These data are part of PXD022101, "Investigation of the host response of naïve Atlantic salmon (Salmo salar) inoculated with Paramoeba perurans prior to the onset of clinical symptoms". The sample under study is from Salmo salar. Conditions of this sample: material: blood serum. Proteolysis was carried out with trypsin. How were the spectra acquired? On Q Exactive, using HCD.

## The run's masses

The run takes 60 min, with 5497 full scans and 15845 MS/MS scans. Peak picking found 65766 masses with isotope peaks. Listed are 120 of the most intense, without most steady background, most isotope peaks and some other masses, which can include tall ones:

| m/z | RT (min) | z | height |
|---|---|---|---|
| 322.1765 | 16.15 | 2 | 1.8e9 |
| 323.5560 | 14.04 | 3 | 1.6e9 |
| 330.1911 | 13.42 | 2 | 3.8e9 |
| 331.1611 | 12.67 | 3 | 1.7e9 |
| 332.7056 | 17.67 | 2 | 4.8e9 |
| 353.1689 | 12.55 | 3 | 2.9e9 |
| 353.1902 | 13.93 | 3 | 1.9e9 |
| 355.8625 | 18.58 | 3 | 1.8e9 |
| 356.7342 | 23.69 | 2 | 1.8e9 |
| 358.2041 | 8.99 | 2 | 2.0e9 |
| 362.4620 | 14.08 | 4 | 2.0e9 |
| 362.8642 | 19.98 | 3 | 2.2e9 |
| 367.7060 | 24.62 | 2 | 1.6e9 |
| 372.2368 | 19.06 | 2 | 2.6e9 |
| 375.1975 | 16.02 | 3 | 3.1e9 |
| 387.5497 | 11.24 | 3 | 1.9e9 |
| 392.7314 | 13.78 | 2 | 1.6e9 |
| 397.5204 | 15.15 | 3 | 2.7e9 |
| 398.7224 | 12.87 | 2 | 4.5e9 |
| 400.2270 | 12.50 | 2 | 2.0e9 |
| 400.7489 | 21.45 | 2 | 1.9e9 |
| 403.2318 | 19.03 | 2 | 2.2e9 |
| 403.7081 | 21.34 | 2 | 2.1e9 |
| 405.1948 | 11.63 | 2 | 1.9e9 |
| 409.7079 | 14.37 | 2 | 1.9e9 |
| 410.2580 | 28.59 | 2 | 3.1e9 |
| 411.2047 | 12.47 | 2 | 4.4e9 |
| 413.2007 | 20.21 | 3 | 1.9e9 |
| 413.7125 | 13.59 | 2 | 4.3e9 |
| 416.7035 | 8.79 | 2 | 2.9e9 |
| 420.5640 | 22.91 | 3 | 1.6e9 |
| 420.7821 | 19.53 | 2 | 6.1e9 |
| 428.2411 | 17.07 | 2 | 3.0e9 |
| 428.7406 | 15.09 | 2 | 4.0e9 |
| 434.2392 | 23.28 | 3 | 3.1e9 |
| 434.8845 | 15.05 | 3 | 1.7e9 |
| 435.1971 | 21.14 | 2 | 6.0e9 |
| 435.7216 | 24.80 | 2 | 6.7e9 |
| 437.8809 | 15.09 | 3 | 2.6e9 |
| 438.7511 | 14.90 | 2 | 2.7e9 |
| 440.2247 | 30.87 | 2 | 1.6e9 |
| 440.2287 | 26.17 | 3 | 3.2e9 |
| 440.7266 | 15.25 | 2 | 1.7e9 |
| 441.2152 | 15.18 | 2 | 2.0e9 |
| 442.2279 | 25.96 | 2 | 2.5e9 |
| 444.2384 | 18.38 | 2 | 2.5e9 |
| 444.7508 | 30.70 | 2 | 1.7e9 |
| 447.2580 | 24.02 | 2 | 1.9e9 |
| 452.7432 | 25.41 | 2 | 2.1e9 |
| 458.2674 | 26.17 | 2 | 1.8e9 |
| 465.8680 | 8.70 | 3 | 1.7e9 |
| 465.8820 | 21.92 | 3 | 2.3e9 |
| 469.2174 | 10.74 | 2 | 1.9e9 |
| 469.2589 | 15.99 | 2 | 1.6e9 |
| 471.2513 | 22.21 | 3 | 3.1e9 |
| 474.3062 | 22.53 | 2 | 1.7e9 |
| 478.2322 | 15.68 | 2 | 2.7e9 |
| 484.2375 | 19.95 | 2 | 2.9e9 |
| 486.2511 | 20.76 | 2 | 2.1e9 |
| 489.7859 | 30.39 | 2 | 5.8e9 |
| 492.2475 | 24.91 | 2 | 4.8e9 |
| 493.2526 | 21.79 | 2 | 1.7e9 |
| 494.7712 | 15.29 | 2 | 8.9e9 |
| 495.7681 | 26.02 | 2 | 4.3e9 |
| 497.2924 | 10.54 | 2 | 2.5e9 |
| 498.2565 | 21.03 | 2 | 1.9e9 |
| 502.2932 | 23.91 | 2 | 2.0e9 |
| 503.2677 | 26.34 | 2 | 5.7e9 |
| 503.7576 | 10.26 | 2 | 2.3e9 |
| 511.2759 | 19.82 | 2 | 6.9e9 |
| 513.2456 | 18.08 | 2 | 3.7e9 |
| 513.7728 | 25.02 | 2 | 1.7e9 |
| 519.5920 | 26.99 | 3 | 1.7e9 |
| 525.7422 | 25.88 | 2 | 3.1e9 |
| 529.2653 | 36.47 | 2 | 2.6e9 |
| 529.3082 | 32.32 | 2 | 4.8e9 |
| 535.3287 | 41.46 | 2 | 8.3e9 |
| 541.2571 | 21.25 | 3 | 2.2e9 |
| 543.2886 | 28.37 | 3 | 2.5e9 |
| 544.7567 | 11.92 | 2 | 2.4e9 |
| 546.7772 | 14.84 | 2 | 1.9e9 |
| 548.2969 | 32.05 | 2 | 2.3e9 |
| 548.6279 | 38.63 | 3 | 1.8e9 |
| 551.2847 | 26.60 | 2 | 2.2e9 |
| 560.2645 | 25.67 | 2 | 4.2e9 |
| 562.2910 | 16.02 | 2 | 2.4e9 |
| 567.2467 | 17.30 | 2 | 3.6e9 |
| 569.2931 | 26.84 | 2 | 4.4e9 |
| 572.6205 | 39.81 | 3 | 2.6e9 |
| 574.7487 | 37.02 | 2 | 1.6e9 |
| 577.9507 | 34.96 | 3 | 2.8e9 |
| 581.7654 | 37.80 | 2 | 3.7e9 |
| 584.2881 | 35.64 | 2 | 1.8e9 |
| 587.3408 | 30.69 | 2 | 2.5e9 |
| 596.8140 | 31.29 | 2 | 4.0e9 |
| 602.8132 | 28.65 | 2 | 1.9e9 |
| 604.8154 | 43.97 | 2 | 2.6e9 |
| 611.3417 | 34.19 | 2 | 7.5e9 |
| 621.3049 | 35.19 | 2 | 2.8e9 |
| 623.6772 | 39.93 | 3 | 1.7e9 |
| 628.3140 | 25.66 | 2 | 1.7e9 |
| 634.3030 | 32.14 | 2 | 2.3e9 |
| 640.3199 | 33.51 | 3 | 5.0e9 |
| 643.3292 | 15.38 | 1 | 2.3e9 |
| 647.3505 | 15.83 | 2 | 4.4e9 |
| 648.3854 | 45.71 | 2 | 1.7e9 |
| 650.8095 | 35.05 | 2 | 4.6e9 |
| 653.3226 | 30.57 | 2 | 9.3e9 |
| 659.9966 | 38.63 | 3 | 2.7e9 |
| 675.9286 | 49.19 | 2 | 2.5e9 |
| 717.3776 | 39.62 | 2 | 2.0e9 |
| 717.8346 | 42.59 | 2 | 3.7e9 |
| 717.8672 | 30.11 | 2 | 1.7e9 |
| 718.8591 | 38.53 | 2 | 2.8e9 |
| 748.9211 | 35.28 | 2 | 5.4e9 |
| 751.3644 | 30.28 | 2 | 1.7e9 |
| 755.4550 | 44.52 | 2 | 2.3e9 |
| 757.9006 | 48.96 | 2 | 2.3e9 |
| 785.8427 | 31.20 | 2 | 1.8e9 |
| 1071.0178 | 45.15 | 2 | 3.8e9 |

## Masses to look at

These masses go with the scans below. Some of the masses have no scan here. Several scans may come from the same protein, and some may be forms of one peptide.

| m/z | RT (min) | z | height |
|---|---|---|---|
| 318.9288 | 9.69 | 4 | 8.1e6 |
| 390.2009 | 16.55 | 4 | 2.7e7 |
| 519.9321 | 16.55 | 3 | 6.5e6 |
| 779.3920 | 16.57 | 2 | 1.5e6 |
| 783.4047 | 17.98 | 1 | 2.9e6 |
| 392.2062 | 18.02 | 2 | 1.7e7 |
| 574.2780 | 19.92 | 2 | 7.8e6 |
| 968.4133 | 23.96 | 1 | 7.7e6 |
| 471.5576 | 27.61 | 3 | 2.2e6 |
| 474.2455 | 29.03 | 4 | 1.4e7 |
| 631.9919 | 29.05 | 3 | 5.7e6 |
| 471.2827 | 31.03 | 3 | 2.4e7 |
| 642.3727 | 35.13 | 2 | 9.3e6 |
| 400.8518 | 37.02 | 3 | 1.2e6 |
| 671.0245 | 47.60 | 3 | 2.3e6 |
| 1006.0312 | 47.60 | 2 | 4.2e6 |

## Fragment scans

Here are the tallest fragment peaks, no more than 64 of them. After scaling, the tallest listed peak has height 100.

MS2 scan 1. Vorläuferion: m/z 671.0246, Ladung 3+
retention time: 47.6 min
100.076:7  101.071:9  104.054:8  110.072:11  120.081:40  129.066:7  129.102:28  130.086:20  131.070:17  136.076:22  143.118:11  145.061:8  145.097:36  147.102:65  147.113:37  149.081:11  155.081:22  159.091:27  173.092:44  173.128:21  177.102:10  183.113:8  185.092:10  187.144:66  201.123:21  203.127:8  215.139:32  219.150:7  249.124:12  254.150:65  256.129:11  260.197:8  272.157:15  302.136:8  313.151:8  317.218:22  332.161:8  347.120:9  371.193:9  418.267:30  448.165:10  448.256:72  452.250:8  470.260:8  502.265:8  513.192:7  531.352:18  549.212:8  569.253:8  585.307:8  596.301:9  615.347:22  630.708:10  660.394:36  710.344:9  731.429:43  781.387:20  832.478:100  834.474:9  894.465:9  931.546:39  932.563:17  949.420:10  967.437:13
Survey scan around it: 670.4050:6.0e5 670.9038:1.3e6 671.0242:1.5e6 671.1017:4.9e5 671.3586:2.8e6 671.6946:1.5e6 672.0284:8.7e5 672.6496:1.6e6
Labelled peaks: y1 +K at 147.113, y2 +I at 260.197, y3 +G at 317.218, y4 +T at 418.267, y5 +L at 531.352, y6 +E at 660.394, y7 +A at 731.429, y8 +T at 832.478, y9 +V at 931.546, b2 +AT at 173.092, b10 at 967.437, y1-H2O at 129.102, y1-NH3 at 130.086, y4-NH3^2+ at 201.123, b2-H2O at 155.081, b3-H2O at 254.150, b5-H2O at 502.265, b10-H2O at 949.420, a2 at 145.097, internal-SG at 145.061, internal-LT-CO at 187.144, internal-LT at 215.139, internal-FT at 249.124, internal-TAE at 302.136, internal-SGSD at 347.120, Imm-F at 120.081
Peptide: ATVFTTSGSDIVTAELTGIK 0.99

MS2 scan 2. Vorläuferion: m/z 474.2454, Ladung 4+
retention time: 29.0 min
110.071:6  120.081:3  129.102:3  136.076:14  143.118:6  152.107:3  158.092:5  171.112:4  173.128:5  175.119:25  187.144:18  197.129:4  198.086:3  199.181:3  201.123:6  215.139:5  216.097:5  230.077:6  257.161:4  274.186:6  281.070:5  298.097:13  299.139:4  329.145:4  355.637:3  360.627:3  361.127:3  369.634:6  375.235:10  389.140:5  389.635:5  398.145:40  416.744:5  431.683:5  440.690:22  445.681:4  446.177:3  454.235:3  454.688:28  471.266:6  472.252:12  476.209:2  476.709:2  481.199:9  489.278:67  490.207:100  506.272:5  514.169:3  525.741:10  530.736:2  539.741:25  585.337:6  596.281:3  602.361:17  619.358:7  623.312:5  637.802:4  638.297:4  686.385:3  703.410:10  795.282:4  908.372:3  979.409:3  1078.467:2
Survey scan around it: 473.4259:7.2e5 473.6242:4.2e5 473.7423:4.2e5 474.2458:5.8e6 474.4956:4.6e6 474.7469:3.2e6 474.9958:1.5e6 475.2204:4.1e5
Labelled peaks: y1 +R at 175.119, y2 +V at 274.186, y3 +T at 375.235, y4 +N at 489.278, y5 +I at 602.361, y6 +T at 703.410, b2 +C(+57.02)H at 298.097, b4 +TD at 514.169, b6^2+ +SH at 369.634, b7 +G at 795.282, b7^2+ at 398.145, b8 +I at 908.372, b8^2+ at 454.688, b9 +A at 979.409, b9^2+ at 490.207, b10 +V at 1078.467, b10^2+ at 539.741, b11^2+ +I at 596.281, y1-NH3 at 158.092, y2-NH3 at 257.161, y4-H2O at 471.266, y4-NH3 at 472.252, y5-NH3 at 585.337, y6-NH3 at 686.385, b6-H2O^2+ at 360.627, b7-H2O^2+ at 389.140, b8-H2O^2+ at 445.681, b9-H2O^2+ at 481.199, b10-H2O^2+ at 530.736, b12-H2O^2+ at 637.802, internal-GI-CO at 143.118, internal-GI at 171.112, internal-TV-CO at 173.128, internal-IT-CO at 187.144, internal-IT-H2O at 197.129, internal-NT-H2O at 198.086, internal-TV at 201.123, internal-IT at 215.139, internal-NT at 216.097, Imm-H at 110.071
Peptide: C(+57.02)HTDSHGIAVITINTVR 0.99

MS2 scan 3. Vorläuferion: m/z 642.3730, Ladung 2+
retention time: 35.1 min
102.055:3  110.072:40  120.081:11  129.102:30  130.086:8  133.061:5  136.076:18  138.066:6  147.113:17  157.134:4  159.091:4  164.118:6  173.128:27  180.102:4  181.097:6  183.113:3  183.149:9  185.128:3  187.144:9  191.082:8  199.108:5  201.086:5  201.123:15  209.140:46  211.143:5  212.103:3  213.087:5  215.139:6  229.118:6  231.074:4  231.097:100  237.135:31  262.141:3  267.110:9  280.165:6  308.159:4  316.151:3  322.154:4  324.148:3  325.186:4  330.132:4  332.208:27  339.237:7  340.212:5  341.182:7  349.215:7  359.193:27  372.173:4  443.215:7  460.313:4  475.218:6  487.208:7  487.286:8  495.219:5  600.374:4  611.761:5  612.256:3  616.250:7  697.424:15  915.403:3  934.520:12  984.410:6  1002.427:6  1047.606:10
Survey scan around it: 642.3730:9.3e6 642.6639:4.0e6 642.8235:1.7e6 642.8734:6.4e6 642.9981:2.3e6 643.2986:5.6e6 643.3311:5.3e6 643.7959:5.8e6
Labelled peaks: y1 +K at 147.113, y4 +VTL at 460.313, y8 at 934.520, y9 +L at 1047.606, b2 +HV at 237.135, y1-H2O at 129.102, y1-NH3 at 130.086, b3-H2O at 332.208, a2 at 209.140, internal-PTFE at 475.218, Imm-E at 102.055, Imm-H at 110.072, Imm-F at 120.081
Peptide: HVLPTFEVTLK 0.90
Apparently also in the isolation window: YWHEIDASLNPLKPDK, 3+, precursor 642.66. Ions: y2 at 262.141, y3 at 359.193, b3 at 487.208, y4 at 487.286, y5 at 600.374, b4 at 616.250, y6 at 697.424, b7 at 915.403, b8 at 1002.427

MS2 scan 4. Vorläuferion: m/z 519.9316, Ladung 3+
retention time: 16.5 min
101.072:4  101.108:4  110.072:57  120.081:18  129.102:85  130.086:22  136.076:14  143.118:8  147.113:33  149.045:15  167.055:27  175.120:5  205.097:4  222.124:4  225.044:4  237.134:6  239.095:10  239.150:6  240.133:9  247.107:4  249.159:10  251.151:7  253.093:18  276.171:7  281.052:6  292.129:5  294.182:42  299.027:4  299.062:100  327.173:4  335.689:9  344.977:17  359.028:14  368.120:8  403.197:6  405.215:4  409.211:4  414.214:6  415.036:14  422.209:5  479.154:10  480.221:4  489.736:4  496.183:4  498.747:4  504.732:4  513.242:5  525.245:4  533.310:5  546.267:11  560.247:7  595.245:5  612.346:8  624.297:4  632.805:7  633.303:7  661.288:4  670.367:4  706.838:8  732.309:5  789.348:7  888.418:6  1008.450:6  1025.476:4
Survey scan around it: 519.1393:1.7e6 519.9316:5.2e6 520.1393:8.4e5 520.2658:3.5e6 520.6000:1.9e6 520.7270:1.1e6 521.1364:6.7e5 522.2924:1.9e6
Labelled peaks: y1 +K at 147.113, y2 +F at 294.182, y3 +D at 409.211, y4 +H at 546.267, y5 +D at 661.288, y6 +Q at 789.348, y7 +V at 888.418, y8 +H at 1025.476, y8^2+ at 513.242, b4 at 533.310, b5 +H at 670.367, b5^2+ at 335.689, b10^2+ at 632.805, y1-H2O at 129.102, y1-NH3 at 130.086, y2-H2O at 276.171, y8-NH3 at 1008.450, y8-NH3^2+ at 504.732, y11-NH3^2+ at 706.838, b2-H2O at 239.150, b2-NH3 at 240.133, b2-H2O^2+ at 120.081, b3-NH3 at 403.197, b5-NH3^2+ at 327.173, b10-NH3^2+ at 624.297, a1 at 101.108, internal-DHD at 368.120, internal-QYL at 405.215, internal-YLH at 414.214, internal-HVQD at 480.221, Imm-Q at 101.072, Imm-H at 110.072, Imm-Y at 136.076, b10^2+ isotope at 633.303
Peptide: KQYLHVQDHDFK 0.99

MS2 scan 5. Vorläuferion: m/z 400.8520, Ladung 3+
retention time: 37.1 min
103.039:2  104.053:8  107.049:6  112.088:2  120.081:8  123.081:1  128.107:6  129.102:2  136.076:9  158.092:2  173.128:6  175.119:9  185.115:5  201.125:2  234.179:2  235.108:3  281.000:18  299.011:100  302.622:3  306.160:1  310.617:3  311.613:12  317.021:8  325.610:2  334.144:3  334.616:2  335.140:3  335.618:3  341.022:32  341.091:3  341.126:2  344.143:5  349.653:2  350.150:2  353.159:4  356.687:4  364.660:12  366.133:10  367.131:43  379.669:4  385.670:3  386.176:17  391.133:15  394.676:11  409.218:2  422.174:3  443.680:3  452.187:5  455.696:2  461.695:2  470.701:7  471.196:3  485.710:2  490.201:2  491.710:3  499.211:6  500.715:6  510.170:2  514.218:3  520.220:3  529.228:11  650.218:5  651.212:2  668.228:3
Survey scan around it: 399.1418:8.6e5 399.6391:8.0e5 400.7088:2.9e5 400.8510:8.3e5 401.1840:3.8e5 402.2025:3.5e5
Labelled peaks: nothing assigned
Peptide: unassigned

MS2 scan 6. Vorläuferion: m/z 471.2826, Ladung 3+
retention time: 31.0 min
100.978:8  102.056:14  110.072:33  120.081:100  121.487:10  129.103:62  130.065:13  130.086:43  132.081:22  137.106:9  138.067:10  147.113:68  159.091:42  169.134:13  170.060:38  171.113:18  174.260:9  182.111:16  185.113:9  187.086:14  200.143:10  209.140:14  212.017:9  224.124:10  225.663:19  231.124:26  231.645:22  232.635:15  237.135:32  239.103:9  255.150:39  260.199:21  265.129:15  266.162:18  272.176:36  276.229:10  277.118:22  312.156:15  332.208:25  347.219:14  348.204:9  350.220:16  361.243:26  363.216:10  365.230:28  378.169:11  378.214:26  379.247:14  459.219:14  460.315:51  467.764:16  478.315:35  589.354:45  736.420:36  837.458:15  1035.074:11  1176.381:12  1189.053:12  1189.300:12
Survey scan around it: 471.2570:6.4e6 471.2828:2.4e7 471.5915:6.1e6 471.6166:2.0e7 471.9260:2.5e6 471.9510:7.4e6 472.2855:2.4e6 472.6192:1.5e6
Relative to scan 3, this peptide measures about 128.09 Da heavier. The peaks in common include scan 3's y1 and y4. Shifted by that mass: that scan's b2 to 365.230 (b3 here).
Labelled peaks: y1 +K at 147.113, y2 +L at 260.199, y3 +T at 361.243, y4 +V at 460.315, y5 +E at 589.354, y6 +F at 736.420, y7 +T at 837.458, y8^2+ +P at 467.764, b2 +KH at 266.162, b3 +V at 365.230, b4 +L at 478.315, y1-H2O at 129.103, y1-NH3 at 130.086, b3-H2O at 347.219, b3-NH3 at 348.204, internal-HV-CO at 209.140, internal-HV at 237.135, internal-FE at 277.118, internal-HVL at 350.220, internal-TFE at 378.169, Imm-E at 102.056, Imm-H at 110.072, Imm-F at 120.081
Peptide: KHVLPTFEVTLK 0.99

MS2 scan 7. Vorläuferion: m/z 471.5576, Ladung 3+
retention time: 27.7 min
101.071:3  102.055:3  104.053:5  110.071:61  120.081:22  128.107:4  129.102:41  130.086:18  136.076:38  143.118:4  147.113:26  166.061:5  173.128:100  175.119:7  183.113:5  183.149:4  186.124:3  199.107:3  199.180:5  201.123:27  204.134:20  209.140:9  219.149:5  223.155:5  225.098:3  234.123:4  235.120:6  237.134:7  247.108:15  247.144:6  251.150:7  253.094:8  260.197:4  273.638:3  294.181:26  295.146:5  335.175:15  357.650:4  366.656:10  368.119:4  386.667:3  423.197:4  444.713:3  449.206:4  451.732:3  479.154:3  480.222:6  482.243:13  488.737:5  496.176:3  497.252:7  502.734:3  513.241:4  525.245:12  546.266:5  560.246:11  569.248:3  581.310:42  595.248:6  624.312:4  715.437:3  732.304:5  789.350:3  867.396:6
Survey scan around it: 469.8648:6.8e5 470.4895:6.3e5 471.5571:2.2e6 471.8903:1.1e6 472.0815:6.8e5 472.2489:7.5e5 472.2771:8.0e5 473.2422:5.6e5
Compared with scan 4, this peptide measures about 145.12 Da lighter. Recurring here: scan 4's y1, y2, y4, y6 and y8^2+. Shifted by that mass, divided by the ion's charge: that scan's b5 to 525.245 (b4 here), b10^2+ to 560.246 (b9^2+ here).
Labelled peaks: y1 +K at 147.113, y2 +F at 294.181, y4 +HD at 546.266, y4^2+ at 273.638, y6 +QD at 789.350, y7^2+ +V at 444.713, y8^2+ +H at 513.241, b4 at 525.245, b5 +V at 624.312, b7 +QD at 867.396, b8^2+ +H at 502.734, b9^2+ +D at 560.246, y1-H2O at 129.102, y1-NH3 at 130.086, y6-NH3^2+ at 386.667, a2 at 247.108, a4 at 497.252, internal-DHD at 368.119, internal-HVQD at 480.222, internal-QDHD at 496.176, Imm-Q at 101.071, Imm-H at 110.071, Imm-F at 120.081, Imm-Y at 136.076
Peptide: (-17.03)-QYLHVQDHDFK 0.99

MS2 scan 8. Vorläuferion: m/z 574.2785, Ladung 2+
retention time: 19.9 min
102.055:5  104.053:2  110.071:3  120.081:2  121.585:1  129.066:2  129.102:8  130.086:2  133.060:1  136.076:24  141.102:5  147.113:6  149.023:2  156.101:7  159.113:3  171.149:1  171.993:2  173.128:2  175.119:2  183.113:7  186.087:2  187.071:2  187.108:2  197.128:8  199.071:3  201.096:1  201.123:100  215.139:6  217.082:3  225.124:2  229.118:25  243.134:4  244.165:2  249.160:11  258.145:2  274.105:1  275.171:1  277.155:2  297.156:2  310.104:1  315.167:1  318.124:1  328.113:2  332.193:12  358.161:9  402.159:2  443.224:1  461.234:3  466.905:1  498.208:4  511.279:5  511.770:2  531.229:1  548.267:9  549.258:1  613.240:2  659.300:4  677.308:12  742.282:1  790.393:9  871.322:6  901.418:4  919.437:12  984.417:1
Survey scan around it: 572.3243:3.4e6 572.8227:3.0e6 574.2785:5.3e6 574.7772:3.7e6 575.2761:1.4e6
Labelled peaks: y1 +K at 147.113, y2 +Q at 275.171, y3 +G at 332.193, y4 +E at 461.234, y5 +S at 548.267, y6 +E at 677.308, y7 +I at 790.393, y8 +E at 919.437, b2 +DI at 229.118, b3 +E at 358.161, y1-H2O at 129.102, y1-NH3 at 130.086, y2-NH3 at 258.145, y3-NH3 at 315.167, y4-H2O at 443.224, y6-H2O at 659.300, y8-H2O at 901.418, b9-NH3 at 984.417, a2 at 201.123, internal-GQ at 186.087, internal-EG at 187.071, internal-ES-H2O at 199.071, internal-IE-CO at 215.139, internal-ES at 217.082, internal-IE-H2O at 225.124, internal-IE at 243.134, internal-SEG at 274.105, internal-SEGQ at 402.159, Imm-E at 102.055
Peptide: DIEIESEGQK 0.99

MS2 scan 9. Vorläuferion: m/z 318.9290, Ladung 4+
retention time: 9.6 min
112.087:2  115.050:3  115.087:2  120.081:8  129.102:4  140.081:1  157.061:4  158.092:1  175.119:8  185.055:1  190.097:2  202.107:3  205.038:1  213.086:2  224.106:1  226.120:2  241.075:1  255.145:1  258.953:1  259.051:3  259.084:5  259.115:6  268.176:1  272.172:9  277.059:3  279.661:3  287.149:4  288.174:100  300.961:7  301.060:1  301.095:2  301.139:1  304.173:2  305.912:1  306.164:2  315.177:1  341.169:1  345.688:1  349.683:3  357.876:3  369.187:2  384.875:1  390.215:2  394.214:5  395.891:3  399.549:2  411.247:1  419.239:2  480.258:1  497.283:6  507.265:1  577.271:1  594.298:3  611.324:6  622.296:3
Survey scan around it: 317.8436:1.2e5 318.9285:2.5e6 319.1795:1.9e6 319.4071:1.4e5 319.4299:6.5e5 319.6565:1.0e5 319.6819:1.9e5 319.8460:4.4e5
Labelled peaks: y1 +R at 175.119, y2 +P at 272.172, y4^2+ +FR at 288.174, y5^2+ +D at 345.688, y6^2+ +P at 394.214, y7^3+ +R at 315.177, y8^3+ +K at 357.876, y9^3+ +N at 395.891, b6^2+ at 349.683, y1-NH3 at 158.092, y2-NH3 at 255.145, y3-NH3 at 411.247, y4-NH3^2+ at 279.661, b2-NH3 at 185.055, b6-NH3^2+ at 341.169, internal-PD at 213.086, internal-RPD at 369.187, internal-KRPD at 497.283, Imm-R-NH3 at 112.087, Imm-F at 120.081
Peptide: SNKRPDFRPR 0.99

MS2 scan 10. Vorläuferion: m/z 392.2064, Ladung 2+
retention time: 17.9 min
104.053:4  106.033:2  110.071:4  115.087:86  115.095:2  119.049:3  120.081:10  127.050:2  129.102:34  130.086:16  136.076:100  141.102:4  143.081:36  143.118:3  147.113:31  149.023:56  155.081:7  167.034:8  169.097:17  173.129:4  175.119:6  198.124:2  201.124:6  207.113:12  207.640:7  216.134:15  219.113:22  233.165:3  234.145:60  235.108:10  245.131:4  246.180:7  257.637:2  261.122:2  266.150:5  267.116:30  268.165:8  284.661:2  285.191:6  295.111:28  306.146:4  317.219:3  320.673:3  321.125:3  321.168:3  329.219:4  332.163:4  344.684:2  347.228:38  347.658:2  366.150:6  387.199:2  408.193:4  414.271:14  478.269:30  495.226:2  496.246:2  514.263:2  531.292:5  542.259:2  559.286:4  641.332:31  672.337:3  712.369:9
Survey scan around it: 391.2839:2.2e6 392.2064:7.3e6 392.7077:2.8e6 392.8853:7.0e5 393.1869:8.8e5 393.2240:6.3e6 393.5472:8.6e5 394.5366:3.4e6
Labelled peaks: y1 +K at 147.113, y2 +S at 234.145, y3 +L at 347.228, y4 +M at 478.269, y5 +Y at 641.332, y5^2+ at 321.168, y6 +A at 712.369, b2 +AA at 143.081, b3 +Y at 306.146, y1-H2O at 129.102, y1-NH3 at 130.086, y2-H2O at 216.134, y3-H2O at 329.219, a2 at 115.087, internal-LS-CO at 173.129, internal-LS at 201.124, internal-AY-CO at 207.113, internal-AY at 235.108, internal-ML at 245.131, internal-YM-CO at 267.116, internal-YM at 295.111, internal-MLS at 332.163, internal-AYM at 366.150, internal-YML at 408.193, internal-YMLS at 495.226, Imm-M at 104.053, Imm-Y at 136.076
Peptide: AAYMLSK 0.99

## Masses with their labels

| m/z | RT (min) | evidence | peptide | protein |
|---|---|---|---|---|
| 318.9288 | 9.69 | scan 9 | SNKRPDFRPR | Complement C3 (A0A1S3LZ12) |
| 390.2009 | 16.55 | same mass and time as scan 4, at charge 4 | KQYLHVQDHDFK | Complement C3 (A0A1S3LZ12) |
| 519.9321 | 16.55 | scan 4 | KQYLHVQDHDFK | Complement C3 (A0A1S3LZ12) |
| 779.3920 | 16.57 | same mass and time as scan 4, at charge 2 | KQYLHVQDHDFK | Complement C3 (A0A1S3LZ12) |
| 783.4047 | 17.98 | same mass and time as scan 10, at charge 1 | AAYMLSK | Complement C3 (A0A1S3LZ12) |
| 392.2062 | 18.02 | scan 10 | AAYMLSK | Complement C3 (A0A1S3LZ12) |
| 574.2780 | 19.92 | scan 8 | DIEIESEGQK | Complement C3 (A0A1S3LZ12) |
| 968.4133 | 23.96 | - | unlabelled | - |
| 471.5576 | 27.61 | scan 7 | (-17.03)-QYLHVQDHDFK | Complement C3 (A0A1S3LZ12) |
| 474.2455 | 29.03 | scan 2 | C(+57.02)HTDSHGIAVITINTVR | Complement C3 (A0A1S3LZ12) |
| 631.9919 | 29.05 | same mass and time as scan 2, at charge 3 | C(+57.02)HTDSHGIAVITINTVR | Complement C3 (A0A1S3LZ12) |
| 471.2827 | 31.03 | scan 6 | KHVLPTFEVTLK | Complement C3 (A0A1S3LZ12) |
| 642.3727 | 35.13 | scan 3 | HVLPTFEVTLK | Complement C3 (A0A1S3LZ12) |
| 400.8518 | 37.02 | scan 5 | unlabelled | - |
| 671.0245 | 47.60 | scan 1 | ATVFTTSGSDIVTAELTGIK | Complement C3 (A0A1S3LZ12) |
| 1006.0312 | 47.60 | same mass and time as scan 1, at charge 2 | ATVFTTSGSDIVTAELTGIK | Complement C3 (A0A1S3LZ12) |

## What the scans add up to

- Scans 1, 2, 3, 4, 6, 7, 8, 9 and 10: 9 peptides of Complement C3 (LOC106569365, A0A1S3LZ12). These scans cover residues 219-230, 233-244, 322-341, 380-406, 559-568 and 591-597 of its 1642 residues.